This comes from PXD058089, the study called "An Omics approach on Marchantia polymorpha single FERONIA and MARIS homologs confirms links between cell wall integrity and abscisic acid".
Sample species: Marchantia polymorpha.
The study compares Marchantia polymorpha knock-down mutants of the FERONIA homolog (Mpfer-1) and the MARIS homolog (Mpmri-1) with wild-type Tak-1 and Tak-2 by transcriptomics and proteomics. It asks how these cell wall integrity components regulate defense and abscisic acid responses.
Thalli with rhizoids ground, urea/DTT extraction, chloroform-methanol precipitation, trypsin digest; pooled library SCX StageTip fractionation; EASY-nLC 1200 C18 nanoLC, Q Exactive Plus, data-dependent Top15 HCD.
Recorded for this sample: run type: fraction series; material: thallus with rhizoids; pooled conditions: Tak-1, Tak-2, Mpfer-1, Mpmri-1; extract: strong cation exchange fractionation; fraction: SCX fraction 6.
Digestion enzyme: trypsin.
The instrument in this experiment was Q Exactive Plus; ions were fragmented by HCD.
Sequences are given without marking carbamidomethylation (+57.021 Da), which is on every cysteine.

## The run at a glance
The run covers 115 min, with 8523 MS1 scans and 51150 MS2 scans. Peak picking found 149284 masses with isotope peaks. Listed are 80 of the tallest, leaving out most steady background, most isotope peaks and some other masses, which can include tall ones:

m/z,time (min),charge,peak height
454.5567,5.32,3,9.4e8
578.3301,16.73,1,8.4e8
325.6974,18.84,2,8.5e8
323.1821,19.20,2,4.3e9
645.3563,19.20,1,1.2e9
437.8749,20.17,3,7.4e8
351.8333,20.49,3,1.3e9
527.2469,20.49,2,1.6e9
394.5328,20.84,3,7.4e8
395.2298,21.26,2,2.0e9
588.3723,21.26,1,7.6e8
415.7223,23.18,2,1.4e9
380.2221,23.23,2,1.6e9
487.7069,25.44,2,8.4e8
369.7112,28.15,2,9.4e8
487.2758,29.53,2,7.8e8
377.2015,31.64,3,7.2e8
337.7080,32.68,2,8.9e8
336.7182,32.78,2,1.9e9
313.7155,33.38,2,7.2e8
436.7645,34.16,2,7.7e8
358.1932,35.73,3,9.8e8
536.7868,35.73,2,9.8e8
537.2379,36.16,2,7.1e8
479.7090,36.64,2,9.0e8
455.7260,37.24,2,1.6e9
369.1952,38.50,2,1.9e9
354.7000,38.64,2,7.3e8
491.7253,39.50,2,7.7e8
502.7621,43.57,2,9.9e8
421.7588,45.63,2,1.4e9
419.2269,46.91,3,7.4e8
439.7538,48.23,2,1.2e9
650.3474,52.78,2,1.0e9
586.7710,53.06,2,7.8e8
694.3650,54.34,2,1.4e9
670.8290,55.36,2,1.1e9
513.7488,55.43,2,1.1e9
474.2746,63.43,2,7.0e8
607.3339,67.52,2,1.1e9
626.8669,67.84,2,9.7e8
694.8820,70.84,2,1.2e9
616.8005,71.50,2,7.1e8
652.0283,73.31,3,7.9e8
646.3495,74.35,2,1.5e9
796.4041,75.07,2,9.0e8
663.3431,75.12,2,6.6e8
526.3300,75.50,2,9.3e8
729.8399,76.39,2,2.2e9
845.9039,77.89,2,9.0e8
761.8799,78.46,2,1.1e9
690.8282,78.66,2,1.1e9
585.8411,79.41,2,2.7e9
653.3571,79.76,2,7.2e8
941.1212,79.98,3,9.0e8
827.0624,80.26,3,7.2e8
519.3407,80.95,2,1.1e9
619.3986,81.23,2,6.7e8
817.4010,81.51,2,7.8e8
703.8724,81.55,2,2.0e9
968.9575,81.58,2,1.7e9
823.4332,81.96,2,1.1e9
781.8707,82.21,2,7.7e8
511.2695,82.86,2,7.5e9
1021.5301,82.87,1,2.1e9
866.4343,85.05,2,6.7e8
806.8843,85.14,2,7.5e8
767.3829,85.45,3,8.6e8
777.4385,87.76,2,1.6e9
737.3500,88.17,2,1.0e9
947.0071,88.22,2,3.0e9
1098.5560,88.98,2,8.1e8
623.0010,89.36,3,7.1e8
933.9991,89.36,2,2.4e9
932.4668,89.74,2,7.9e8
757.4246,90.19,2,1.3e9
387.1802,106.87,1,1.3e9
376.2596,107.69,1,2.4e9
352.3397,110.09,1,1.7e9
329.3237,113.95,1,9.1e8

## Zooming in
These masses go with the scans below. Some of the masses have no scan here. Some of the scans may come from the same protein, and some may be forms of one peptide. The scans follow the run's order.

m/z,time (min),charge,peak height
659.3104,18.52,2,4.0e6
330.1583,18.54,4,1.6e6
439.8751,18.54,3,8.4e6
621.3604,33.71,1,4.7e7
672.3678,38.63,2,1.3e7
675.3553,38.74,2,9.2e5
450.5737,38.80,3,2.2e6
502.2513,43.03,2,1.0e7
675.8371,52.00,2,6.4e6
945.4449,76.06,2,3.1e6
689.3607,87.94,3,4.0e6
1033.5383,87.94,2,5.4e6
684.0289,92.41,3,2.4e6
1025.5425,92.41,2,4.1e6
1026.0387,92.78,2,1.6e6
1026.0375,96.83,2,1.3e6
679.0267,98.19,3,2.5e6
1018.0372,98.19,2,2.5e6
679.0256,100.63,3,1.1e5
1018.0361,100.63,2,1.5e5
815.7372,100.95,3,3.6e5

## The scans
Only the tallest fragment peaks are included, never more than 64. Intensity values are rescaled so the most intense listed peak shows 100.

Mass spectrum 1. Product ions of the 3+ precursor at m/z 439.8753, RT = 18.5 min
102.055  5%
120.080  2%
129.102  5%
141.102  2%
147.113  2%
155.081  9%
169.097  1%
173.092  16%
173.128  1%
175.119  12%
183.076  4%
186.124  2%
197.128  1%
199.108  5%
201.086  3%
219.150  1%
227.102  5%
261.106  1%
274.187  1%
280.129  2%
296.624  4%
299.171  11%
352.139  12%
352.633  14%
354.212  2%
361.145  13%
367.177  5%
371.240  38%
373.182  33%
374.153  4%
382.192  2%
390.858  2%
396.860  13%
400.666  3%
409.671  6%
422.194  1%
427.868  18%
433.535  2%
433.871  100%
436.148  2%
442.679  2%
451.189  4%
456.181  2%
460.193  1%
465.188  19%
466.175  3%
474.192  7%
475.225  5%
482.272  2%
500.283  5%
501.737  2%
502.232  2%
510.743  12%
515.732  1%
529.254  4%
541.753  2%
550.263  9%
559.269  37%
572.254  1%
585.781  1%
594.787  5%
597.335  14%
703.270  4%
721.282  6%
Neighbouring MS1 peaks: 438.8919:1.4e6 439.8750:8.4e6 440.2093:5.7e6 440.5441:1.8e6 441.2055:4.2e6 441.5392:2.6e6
Top candidate: EAPAGEKPEPVR plus a calcium ion in place of two protons (+37.947 Da), site not determined
Chance of being right: 90%
Fragment annotation: y1 (175.119), y2 (274.187), y3 (371.240), y3 2+ (186.124), y4 (500.283), y5 (597.335), y5 2+ (299.171), y8 2+ (475.225), y9 2+ (510.743), y10 2+ (559.269), y10 3+ (373.182), y11 2+ (594.787), y11 3+ (396.860), b2 (201.086), b7 (721.282), b7 2+ (361.145), b8 2+ (409.671), b9 2+ (474.192), b11 2+ (572.254), y3-NH3 (354.212), y4-H2O (482.272), y9-H2O 2+ (501.737), y9-NH3 2+ (502.232), y10-H2O 2+ (550.263), y11-H2O 2+ (585.781), b2-H2O (183.076), b3-H2O (280.129), b7-H2O (703.270), b7-H2O 2+ (352.139), b7-NH3 2+ (352.633), b8-H2O 2+ (400.666), b9-H2O 2+ (465.188), a1 (102.055), a2 (173.092), parent-H2O 3+ (433.871), int AP-CO (141.102), int AP (169.097), int PV (197.128), int PE-CO (199.108), int PE (227.102)

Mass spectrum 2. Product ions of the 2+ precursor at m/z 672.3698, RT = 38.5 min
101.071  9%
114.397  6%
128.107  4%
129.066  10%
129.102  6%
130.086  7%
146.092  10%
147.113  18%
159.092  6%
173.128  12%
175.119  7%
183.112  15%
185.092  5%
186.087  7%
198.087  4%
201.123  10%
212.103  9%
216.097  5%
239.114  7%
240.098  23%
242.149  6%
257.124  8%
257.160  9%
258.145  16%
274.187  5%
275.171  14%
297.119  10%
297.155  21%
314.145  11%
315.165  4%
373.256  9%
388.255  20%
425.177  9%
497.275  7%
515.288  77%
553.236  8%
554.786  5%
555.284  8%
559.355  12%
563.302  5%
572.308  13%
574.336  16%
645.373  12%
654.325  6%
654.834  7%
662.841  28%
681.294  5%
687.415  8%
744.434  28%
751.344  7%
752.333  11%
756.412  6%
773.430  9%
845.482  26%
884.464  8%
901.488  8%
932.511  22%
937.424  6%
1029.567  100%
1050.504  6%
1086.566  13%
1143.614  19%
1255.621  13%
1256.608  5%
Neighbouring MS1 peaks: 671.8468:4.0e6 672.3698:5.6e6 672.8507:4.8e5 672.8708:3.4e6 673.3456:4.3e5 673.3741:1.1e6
Top candidate: VTNPSTGQSVVVR
Chance of being right: 99%
Fragment annotation: y1 (175.119), y2 (274.187), y3 (373.256), y5 (559.355), y6 (687.415), y7 (744.434), y8 (845.482), y9 (932.511), y10 (1029.567), y10 2+ (515.288), y11 (1143.614), y11 2+ (572.308), b2 (201.123), b3 (315.165), y2-NH3 (257.160), y11-H2O 2+ (563.302), b2-H2O (183.112), b3-H2O (297.155), a2 (173.128), int PS (185.092), int GQ (186.087), int TN-H2O (198.087), int NP (212.103), int TN (216.097), immonium Q (101.071)
Probable second peptide in the scan: QQGQQQAWLQK (2+, m/z 671.85): y1 (147.113), b2 (257.124), y2 (275.171), b3 (314.145), y3 (388.255), y4 (574.336), y5 (645.373), y6 (773.430), y7 (901.488), y9 (1086.566)

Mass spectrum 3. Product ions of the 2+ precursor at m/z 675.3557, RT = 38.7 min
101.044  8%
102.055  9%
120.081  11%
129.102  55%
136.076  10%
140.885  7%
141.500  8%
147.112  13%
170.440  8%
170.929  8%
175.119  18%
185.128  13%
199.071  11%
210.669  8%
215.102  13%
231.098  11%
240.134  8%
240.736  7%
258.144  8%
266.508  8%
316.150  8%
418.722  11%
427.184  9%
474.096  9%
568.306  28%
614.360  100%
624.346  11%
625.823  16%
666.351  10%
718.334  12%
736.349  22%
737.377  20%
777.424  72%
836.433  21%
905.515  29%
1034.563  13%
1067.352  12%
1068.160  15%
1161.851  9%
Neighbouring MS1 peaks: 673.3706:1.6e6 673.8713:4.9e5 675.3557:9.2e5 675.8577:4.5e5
Top candidate: VDTEKYPAIASR
Chance of being right: 99%
Fragment annotation: y1 (175.119), y6 (614.360), y7 (777.424), y8 (905.515), y9 (1034.563), y10 2+ (568.306), y11 2+ (625.823), b2 (215.102), b3 (316.150), b6 (736.349), b4-H2O (427.184), b6-H2O (718.334), parent-H2O 2+ (666.351), int AI (185.128), int TE (231.098), int EK-H2O (240.134), int EK (258.144), immonium E (102.055), immonium Y (136.076)

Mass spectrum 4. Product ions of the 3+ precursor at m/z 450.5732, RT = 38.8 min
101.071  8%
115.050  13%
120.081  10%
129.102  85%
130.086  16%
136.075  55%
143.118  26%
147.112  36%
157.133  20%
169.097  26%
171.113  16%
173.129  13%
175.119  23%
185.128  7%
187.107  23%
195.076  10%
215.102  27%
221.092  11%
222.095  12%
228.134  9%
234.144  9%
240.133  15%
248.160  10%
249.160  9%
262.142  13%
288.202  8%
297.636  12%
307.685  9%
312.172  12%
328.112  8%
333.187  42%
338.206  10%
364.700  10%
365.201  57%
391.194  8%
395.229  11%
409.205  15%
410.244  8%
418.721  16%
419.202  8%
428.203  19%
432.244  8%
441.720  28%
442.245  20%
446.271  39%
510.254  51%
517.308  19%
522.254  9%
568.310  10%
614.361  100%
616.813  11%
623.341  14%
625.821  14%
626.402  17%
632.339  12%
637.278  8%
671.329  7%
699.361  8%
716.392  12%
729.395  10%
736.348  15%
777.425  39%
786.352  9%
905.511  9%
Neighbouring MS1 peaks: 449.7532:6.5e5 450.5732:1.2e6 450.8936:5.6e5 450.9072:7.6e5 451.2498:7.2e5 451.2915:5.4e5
The same neutral mass as scan 3, at another charge and at about the same time. Shared peaks include scan 3's b2, b6, y1, y6, y7, y8, y10 2+ and y11 2+.
Top candidate: VDTEKYPAIASR
Chance of being right: 99%
Fragment annotation: y1 (175.119), y3 (333.187), y4 (446.271), y5 (517.308), y6 (614.361), y6 2+ (307.685), y7 (777.425), y8 (905.511), y10 2+ (568.310), y11 2+ (625.821), b2 (215.102), b6 (736.348), y11-H2O 2+ (616.813), a2 (187.107), int TEKY (522.254), immonium Y (136.075)

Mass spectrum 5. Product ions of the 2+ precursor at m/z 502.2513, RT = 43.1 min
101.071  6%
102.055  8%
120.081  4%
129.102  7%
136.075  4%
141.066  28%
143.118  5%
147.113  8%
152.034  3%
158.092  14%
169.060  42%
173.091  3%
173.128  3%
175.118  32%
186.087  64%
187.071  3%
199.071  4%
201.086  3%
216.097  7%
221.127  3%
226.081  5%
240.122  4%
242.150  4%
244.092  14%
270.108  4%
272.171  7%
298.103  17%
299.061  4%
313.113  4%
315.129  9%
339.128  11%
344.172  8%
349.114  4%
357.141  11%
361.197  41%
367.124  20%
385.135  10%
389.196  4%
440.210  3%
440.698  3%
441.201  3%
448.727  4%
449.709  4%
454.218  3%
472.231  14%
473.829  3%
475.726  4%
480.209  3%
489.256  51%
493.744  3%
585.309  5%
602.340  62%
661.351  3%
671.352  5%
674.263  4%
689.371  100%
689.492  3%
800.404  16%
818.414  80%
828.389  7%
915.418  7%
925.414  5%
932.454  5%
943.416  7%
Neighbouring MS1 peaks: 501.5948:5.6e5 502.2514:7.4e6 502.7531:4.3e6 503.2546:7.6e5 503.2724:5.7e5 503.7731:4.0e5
Top candidate: ANESLQWR
Chance of being right: 99%
Fragment annotation: y1 (175.118), y2 (361.197), y3 (489.256), y4 (602.340), y5 (689.371), y6 (818.414), y7 (932.454), b2 (186.087), b3 (315.129), y2-NH3 (344.172), y3-NH3 (472.231), y4-NH3 (585.309), y6-H2O (800.404), b2-NH3 (169.060), b3-NH3 (298.103), b4-NH3 (385.135), a2 (158.092), int NE-CO (216.097), int NE-H2O (226.081), int LQ (242.150), int NE (244.092), immonium Q (101.071), immonium E (102.055)

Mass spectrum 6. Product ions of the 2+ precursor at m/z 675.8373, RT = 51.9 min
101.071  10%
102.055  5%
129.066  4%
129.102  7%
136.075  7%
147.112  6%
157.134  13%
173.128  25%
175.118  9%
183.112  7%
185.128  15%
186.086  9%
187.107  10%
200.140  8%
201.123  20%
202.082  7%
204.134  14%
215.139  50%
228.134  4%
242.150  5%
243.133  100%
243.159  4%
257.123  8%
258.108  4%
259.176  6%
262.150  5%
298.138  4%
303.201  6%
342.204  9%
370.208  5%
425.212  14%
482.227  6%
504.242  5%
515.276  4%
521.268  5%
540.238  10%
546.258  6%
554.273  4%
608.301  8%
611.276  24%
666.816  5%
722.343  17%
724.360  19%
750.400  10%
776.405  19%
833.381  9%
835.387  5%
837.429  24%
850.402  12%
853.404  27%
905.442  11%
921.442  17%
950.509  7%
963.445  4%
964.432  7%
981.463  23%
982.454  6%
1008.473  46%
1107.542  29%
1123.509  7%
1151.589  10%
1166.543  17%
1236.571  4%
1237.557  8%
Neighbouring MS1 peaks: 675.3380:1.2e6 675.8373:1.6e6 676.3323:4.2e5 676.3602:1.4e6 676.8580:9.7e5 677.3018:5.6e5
Top candidate: LAGQQELADYSR
Chance of being right: 99%
Fragment annotation: y1 (175.118), y2 (262.150), y3 (425.212), y4 (540.238), y5 (611.276), y6 (724.360), y7 (853.404), y8 (981.463), y10 (1166.543), b2 (185.128), b3 (242.150), b4 (370.208), y7-H2O (835.387), y8-H2O (963.445), y8-NH3 (964.432), y8-H2O 2+ (482.227), y9-H2O 2+ (546.258), a2 (157.134), int AGQ (257.123), immonium Q (101.071), immonium E (102.055), immonium Y (136.075)
Probable second peptide in the scan: SLSNLSSINTSTK (2+, m/z 676.36): y1 (147.112), b2 (201.123), y7 (750.400), y8 (837.429), y9 (950.509), y11 (1151.589)

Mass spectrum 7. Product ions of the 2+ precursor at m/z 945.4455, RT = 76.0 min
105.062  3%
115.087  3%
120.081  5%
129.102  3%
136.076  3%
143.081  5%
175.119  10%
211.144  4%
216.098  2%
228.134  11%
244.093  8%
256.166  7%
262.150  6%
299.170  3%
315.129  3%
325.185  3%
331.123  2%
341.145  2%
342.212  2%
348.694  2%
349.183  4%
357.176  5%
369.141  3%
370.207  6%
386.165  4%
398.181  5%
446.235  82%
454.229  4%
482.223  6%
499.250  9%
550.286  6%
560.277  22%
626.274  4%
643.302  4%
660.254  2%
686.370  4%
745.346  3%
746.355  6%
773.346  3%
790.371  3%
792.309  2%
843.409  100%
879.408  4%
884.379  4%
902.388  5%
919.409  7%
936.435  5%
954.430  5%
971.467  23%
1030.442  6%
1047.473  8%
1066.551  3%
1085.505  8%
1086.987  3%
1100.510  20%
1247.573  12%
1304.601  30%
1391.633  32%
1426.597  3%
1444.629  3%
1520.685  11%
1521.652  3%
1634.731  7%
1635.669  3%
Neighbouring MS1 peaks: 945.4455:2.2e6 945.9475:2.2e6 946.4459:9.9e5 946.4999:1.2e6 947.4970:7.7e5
Top candidate: no reliable match

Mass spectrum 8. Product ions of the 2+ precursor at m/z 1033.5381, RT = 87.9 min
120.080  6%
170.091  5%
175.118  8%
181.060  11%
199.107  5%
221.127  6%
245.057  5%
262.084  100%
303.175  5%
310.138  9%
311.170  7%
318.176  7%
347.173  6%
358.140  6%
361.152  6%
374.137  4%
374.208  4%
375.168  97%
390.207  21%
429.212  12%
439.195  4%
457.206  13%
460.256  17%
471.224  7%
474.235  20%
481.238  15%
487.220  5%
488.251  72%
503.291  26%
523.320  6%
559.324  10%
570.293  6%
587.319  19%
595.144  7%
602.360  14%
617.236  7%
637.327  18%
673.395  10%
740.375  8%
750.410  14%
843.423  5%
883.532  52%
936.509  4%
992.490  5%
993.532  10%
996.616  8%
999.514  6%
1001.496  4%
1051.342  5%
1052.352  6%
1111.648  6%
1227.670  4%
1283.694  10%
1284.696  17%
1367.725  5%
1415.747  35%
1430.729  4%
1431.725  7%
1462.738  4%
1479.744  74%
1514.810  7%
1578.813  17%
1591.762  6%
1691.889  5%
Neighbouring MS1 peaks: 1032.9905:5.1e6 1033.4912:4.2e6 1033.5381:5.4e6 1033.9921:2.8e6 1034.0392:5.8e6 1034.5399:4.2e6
Top candidate: NM[Oxidation]IIVPEM[Oxidation]IGSVIGVYNGK
Chance of being right: 99%
Fragment annotation: y3 (318.176), y4 (481.238), y6 (637.327), y7 (750.410), y9 (936.509), y10 (993.532), y14 (1479.744), y14 2+ (740.375), y15 (1578.813), y16 (1691.889), b2 (262.084), b3 (375.168), b4 (488.251), b5 (587.319), y14-CH4SO (1415.747), y15-CH4SO (1514.810), b2-NH3 (245.057), b3-CH4SO (311.170), b3-NH3 (358.140), b4-NH3 (471.224), b5-CH4SO (523.320), b5-NH3 (570.293), a3 (347.173), a4 (460.256), a5 (559.324), int PEM[Oxidation] (374.137), int M[Oxidation]II (374.208), int PEM[Oxidation]I (487.220)

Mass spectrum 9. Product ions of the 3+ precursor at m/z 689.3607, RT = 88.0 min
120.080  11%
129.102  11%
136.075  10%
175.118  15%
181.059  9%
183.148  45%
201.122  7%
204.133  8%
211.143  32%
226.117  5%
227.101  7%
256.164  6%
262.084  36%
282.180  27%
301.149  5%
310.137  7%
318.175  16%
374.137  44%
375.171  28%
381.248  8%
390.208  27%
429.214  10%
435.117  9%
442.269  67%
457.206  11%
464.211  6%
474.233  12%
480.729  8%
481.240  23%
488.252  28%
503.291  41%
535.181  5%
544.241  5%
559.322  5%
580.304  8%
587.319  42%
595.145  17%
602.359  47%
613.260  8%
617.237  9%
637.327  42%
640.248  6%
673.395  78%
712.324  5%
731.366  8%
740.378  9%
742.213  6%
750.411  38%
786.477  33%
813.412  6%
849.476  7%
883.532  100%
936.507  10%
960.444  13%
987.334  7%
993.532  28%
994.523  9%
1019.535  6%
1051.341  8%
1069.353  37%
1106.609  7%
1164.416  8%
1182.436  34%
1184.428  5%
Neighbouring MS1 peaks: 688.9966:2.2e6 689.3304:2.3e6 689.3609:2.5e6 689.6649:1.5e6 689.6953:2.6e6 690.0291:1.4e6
The same neutral mass as scan 8, at another charge and at about the same time. Shared peaks include scan 8's b5, y3, y4, y6, y7, y9, y10 and y14 2+.
Top candidate: NM[Oxidation]IIVPEM[Oxidation]IGSVIGVYNGK
Chance of being right: 99%
Fragment annotation: y2 (204.133), y3 (318.175), y4 (481.240), y5 (580.304), y6 (637.327), y7 (750.411), y8 (849.476), y9 (936.507), y10 (993.532), y11 (1106.609), y14 2+ (740.378), b2 (262.084), b3 (375.171), b4 (488.252), b5 (587.319), b7 (813.412), b8 (960.444), y1-H2O (129.102), y3-NH3 (301.149), y4-NH3 (464.211), y14-H2O 2+ (731.366), a5 (559.322), int PEM[Oxidation] (374.137), int PEM[Oxidation]IG (544.241), immonium Y (136.075)
Probable second peptide in the scan: EPTFCM[Oxidation]GDDIPLAVLSQR (3+, m/z 689.00): y1 (175.118), b2 (227.101), y3 (390.208), y4 (503.291), y5 (602.359), y6 (673.395), y7 (786.477), y8 (883.532), b9 (1069.353), b10 (1182.436)

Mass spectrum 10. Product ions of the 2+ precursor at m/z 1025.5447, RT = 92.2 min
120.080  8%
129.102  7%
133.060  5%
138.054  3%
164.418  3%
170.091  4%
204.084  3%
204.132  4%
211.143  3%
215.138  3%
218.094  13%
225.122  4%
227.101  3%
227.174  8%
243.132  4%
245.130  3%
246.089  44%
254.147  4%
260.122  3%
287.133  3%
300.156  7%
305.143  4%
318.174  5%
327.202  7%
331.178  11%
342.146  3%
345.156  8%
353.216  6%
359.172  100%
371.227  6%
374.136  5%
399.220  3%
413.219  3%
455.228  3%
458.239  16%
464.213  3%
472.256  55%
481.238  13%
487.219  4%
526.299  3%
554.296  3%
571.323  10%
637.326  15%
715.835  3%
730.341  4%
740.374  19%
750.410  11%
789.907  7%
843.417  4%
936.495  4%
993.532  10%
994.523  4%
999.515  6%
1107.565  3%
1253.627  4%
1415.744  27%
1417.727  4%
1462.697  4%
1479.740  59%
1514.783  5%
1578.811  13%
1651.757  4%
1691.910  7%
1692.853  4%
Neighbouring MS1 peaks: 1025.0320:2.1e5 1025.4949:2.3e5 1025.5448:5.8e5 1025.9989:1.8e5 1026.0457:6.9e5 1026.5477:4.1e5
Compared with scan 9, this peptide measures about 15.99 Da lighter. The peaks in common include that scan's y2, y3, y4, y6, y7, y10 and y14 2+. Moved by the same mass: scan 9's b4 to 472.256, b5 to 571.323.
Top candidate: NMIIVPEM[Oxidation]IGSVIGVYNGK
Chance of being right: 99%
Fragment annotation: y2 (204.132), y3 (318.174), y4 (481.238), y6 (637.326), y7 (750.410), y10 (993.532), y14 (1479.740), y14 2+ (740.374), y15 (1578.811), y15 2+ (789.907), b2 (246.089), b3 (359.172), b4 (472.256), b5 (571.323), y1-H2O (129.102), y4-NH3 (464.213), y14-CH4SO (1415.744), b3-NH3 (342.146), b4-NH3 (455.228), b5-NH3 (554.296), a2 (218.094), a3 (331.178), int PE (227.101), int II (227.174), int MI (245.130), int PEM[Oxidation] (374.136), int PEM[Oxidation]I (487.219)

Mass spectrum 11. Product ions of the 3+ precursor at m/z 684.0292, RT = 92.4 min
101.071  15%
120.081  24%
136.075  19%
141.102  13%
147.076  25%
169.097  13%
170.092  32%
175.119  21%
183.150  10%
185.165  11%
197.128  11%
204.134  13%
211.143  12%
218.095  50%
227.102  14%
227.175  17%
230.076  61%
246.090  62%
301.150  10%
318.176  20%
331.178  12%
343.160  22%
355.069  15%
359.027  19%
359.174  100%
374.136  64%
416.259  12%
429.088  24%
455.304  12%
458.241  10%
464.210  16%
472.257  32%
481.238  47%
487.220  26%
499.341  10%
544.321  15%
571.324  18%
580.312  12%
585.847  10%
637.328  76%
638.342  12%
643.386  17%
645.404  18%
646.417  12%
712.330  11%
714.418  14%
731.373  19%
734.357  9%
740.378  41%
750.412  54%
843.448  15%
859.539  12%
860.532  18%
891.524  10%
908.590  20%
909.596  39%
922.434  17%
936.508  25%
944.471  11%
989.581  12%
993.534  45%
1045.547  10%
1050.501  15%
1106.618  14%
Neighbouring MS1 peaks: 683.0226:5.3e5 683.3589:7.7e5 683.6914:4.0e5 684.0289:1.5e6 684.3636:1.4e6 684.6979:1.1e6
The same neutral mass as scan 10, in a different charge state and at about the same time. Recurring here: scan 10's b5, y2, y3, y4, y6, y7, y10 and y14 2+.
Top candidate: NMIIVPEM[Oxidation]IGSVIGVYNGK
Chance of being right: 99%
Fragment annotation: y2 (204.134), y3 (318.176), y4 (481.238), y5 (580.312), y6 (637.328), y7 (750.412), y9 (936.508), y10 (993.534), y11 (1106.618), y14 2+ (740.378), b2 (246.090), b3 (359.174), b4 (472.257), b5 (571.324), y3-NH3 (301.150), y4-NH3 (464.210), y14-H2O 2+ (731.373), a2 (218.095), a3 (331.178), int VP (197.128), int PE (227.102), int II (227.175), int PEM[Oxidation] (374.136), int PEM[Oxidation]I (487.220), immonium Y (136.075)

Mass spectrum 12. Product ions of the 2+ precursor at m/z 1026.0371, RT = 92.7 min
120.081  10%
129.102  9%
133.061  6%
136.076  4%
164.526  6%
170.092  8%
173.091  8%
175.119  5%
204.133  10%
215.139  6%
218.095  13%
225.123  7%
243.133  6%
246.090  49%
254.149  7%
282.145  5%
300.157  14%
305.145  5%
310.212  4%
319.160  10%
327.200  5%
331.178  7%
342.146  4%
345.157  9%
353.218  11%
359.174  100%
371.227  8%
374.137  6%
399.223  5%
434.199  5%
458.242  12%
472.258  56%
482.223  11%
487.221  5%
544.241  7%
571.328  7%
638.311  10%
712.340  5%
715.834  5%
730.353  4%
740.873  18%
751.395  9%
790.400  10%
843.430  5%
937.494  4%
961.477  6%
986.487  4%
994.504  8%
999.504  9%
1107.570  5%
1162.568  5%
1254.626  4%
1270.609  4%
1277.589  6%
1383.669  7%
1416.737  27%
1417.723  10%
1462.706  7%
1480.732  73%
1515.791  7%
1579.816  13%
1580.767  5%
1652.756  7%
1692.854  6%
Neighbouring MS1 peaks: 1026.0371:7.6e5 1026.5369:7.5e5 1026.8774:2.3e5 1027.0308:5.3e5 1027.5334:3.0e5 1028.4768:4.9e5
Relative to scan 10, the neutral mass is about 0.98 Da heavier. Shared peaks include scan 10's b2, b3, b4, b5 and y2. Shifted by that mass: scan 10's y3 to 319.160, y4 to 482.223, y6 to 638.311, y7 to 751.395, y14 to 1480.732.
Top candidate: NMIIVPEM[Oxidation]IGSVIGVYN[Deamidated]GK
Chance of being right: 90%
Fragment annotation: y2 (204.133), y3 (319.160), y4 (482.223), y6 (638.311), y7 (751.395), y9 (937.494), y12 (1254.626), y13 (1383.669), y14 (1480.732), y14 2+ (740.873), y15 2+ (790.400), b2 (246.090), b3 (359.174), b4 (472.258), b5 (571.328), y1-H2O (129.102), y14-CH4SO (1416.737), y14-H2O (1462.706), y15-CH4SO (1515.791), b3-NH3 (342.146), a2 (218.095), a3 (331.178), int IVP (310.212), int PEM[Oxidation] (374.137), int PEM[Oxidation]I (487.221), int PEM[Oxidation]IG (544.241), immonium Y (136.076)

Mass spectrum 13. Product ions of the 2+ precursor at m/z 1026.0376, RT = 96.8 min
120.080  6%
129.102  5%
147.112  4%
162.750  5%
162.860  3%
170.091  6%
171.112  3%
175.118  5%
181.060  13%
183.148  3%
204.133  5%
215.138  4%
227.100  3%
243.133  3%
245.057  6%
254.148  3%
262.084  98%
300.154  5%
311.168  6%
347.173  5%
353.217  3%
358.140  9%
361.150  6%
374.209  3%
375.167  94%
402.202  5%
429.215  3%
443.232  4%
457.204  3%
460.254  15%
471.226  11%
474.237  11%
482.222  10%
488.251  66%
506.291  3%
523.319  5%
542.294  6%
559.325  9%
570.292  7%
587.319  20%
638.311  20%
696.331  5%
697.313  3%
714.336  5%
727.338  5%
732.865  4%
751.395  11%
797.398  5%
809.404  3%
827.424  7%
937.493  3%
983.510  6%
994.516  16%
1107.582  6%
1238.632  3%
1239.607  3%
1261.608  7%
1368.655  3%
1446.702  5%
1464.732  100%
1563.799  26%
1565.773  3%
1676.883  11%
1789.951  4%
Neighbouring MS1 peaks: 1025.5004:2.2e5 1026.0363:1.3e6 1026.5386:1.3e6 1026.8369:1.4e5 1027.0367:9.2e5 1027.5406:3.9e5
The same precursor as scan 12, but 4 min later. A modification may sit on another residue here, which would move the fragments between the two sites. The peaks in common include scan 12's y2, y4, y6, y7 and y9.
Top candidate: NM[Oxidation]IIVPEMIGSVIGVYN[Deamidated]GK
Chance of being right: 85%
Fragment annotation: y1 (147.112), y2 (204.133), y4 (482.222), y6 (638.311), y7 (751.395), y9 (937.493), y10 (994.516), y12 (1238.632), y14 (1464.732), y14 2+ (732.865), y15 (1563.799), y16 (1676.883), y17 (1789.951), b2 (262.084), b3 (375.167), b4 (488.251), b5 (587.319), y1-H2O (129.102), b2-NH3 (245.057), b3-CH4SO (311.168), b3-NH3 (358.140), b4-NH3 (471.226), b5-CH4SO (523.319), b5-NH3 (570.292), a3 (347.173), a4 (460.254), a5 (559.325), int IG (171.112), int PE (227.100), int M[Oxidation]II (374.209)

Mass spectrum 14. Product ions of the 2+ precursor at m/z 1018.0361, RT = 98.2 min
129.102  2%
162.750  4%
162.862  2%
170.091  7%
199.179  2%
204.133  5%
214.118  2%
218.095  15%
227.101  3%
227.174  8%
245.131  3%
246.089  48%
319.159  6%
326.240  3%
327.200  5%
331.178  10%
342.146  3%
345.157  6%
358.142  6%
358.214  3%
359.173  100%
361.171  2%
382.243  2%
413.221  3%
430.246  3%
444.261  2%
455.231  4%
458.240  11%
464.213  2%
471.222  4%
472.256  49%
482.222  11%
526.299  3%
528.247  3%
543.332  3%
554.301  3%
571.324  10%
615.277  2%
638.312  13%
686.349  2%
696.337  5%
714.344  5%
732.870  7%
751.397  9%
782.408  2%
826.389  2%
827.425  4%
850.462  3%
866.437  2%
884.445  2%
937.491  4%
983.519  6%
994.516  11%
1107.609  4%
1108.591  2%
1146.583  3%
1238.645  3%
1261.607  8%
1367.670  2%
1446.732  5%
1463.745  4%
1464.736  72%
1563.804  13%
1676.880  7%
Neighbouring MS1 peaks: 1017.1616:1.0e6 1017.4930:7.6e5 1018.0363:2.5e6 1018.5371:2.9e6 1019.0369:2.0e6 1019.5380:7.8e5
Relative to scan 12, the neutral mass is about 16.00 Da lighter. Shared peaks include that scan's b4, b5, y2, y3, y4, y6, y7 and y9. Shifted by that mass, divided by the ion's charge: that scan's y12 to 1238.645, y13 to 1367.670, y14 to 1464.736, y14 2+ to 732.870, y15 2+ to 782.408.
Top candidate: NMIIVPEMIGSVIGVYN[Deamidated]GK
Chance of being right: 99%
Fragment annotation: y2 (204.133), y3 (319.159), y4 (482.222), y6 (638.312), y7 (751.397), y8 (850.462), y9 (937.491), y10 (994.516), y11 (1107.609), y11 2+ (554.301), y12 (1238.645), y13 (1367.670), y14 (1464.736), y14 2+ (732.870), y15 (1563.804), y15 2+ (782.408), y16 (1676.880), b2 (246.089), b3 (359.173), b4 (472.256), b5 (571.324), y1-H2O (129.102), y4-H2O (464.213), y14-H2O (1446.732), b3-NH3 (342.146), b4-NH3 (455.231), a2 (218.095), a3 (331.178), a4 (444.261), a5 (543.332), int II-CO (199.179), int PE (227.101), int II (227.174), int MI (245.131), int IIV (326.240), int PEM (358.142), int MII (358.214), int PEMI (471.222), int PEMIG (528.247), int PEMIGS (615.277)

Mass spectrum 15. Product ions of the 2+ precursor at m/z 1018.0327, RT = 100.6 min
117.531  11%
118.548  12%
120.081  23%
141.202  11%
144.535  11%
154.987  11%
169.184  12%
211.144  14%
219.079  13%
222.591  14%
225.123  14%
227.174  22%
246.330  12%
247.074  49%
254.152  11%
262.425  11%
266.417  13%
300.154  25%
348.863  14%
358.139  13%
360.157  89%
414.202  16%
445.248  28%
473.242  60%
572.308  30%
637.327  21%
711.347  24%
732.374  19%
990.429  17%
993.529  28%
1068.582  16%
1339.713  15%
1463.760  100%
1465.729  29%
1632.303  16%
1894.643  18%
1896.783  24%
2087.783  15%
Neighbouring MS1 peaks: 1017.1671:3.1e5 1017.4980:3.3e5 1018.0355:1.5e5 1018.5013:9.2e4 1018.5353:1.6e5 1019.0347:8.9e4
Top candidate: N[Deamidated]MIIVPEMIGSVIGVYNGK
Chance of being right: 85%
Fragment annotation: y6 (637.327), y10 (993.529), y14 (1463.760), y14 2+ (732.374), b2 (247.074), b3 (360.157), b4 (473.242), b5 (572.308), a2 (219.079), a4 (445.248), int II (227.174), int PEM (358.139)

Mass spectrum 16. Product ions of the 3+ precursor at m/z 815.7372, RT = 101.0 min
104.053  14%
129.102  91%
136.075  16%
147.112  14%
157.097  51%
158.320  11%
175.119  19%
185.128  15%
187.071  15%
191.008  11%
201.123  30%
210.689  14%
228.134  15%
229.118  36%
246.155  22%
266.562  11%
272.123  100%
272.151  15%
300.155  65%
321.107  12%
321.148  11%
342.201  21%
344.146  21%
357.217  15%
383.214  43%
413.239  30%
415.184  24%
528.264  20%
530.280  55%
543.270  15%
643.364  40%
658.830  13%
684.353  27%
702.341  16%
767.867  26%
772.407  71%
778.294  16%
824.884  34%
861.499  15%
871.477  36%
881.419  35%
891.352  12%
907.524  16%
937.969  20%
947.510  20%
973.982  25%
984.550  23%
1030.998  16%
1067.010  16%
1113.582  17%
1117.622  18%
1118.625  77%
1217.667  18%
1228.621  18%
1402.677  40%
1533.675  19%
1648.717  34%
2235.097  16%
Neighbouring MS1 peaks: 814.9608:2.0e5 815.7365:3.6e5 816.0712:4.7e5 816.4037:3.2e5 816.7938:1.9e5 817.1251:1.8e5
Top candidate: GVDLDALLDMSSDELVELFHAR
Chance of being right: 99%
Fragment annotation: y1 (175.119), y2 (246.155), y3 (383.214), y4 (530.280), y5 (643.364), y6 (772.407), y7 (871.477), y8 (984.550), y10 (1228.621), y12 (1402.677), y14 2+ (824.884), y15 2+ (881.419), y16 2+ (937.969), y18 2+ (1030.998), b2 (157.097), b3 (272.123), b7 (684.353), a2 (129.102), int AL (185.128), int DL-CO (201.123), int DL (229.118), int LLD (342.201), int DLD (344.146), int DLDA (415.184), immonium M (104.053)
Probable second peptide in the scan: EGLLVGISSGAATAAAIK (2+, m/z 814.96): y1 (147.112), b2 (187.071), b3 (300.155), b4 (413.239), y11 (947.510), y13 (1117.622)

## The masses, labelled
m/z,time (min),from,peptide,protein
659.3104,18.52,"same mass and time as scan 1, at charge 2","EAPAGEKPEPVR and a calcium ion in place of two protons (+37.947 Da), position not fixed by the fragments",40S ribosomal protein S15 (A0AAF6B0Y3)
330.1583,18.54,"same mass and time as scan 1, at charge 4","EAPAGEKPEPVR, carrying a calcium ion in place of two protons (+37.947 Da) at an undetermined site",40S ribosomal protein S15 (A0AAF6B0Y3)
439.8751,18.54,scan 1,EAPAGEKPEPVR + a calcium ion in place of two protons (+37.947 Da) (site open),40S ribosomal protein S15 (A0AAF6B0Y3)
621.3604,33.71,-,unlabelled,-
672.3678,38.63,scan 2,VTNPSTGQSVVVR,Barwin domain-containing protein (A0A176WJW5)
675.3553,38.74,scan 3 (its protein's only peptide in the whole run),VDTEKYPAIASR,Thioredoxin domain-containing protein (A0A176W8Q1) (rests on one peptide)
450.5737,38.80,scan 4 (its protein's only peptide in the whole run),VDTEKYPAIASR,Thioredoxin domain-containing protein (A0A176W8Q1) (rests on one peptide)
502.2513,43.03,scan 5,ANESLQWR,Barwin domain-containing protein (A0A176WJW5)
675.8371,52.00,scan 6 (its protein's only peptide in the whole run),LAGQQELADYSR,Uncharacterized protein (A0A176WIT4) (rests on one peptide)
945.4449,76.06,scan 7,unlabelled,-
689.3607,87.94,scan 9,NM[Oxidation]IIVPEM[Oxidation]IGSVIGVYNGK,40S ribosomal protein S15 (A0AAF6B0Y3)
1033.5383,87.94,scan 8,NM[Oxidation]IIVPEM[Oxidation]IGSVIGVYNGK,40S ribosomal protein S15 (A0AAF6B0Y3)
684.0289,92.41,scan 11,NMIIVPEM[Oxidation]IGSVIGVYNGK,40S ribosomal protein S15 (A0AAF6B0Y3)
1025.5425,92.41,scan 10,NMIIVPEM[Oxidation]IGSVIGVYNGK,40S ribosomal protein S15 (A0AAF6B0Y3)
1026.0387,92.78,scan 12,NMIIVPEM[Oxidation]IGSVIGVYN[Deamidated]GK,40S ribosomal protein S15 (A0AAF6B0Y3)
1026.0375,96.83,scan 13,NM[Oxidation]IIVPEMIGSVIGVYN[Deamidated]GK,40S ribosomal protein S15 (A0AAF6B0Y3)
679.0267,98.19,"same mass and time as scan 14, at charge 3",NMIIVPEMIGSVIGVYN[Deamidated]GK,40S ribosomal protein S15 (A0AAF6B0Y3)
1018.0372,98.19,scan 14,NMIIVPEMIGSVIGVYN[Deamidated]GK,40S ribosomal protein S15 (A0AAF6B0Y3)
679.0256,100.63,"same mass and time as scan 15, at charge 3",N[Deamidated]MIIVPEMIGSVIGVYNGK,40S ribosomal protein S15 (A0AAF6B0Y3)
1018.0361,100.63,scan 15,N[Deamidated]MIIVPEMIGSVIGVYNGK,40S ribosomal protein S15 (A0AAF6B0Y3)
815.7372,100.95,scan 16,GVDLDALLDMSSDELVELFHAR,40S ribosomal protein S15 (A0AAF6B0Y3)

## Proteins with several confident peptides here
- Scans 1, 8, 9, 10, 11, 12, 13, 14, 15 and 16: 3 peptides of 40S ribosomal protein S15 (Mp_3g15000, A0AAF6B0Y3). These scans cover residues 85-106, 132-143 and 148-166 of its 211 residues.
- Scans 2 and 5: 2 peptides of Barwin domain-containing protein (AXG93_673s1200, A0A176WJW5). These scans cover residues 57-64 and 88-100 of its 141 residues.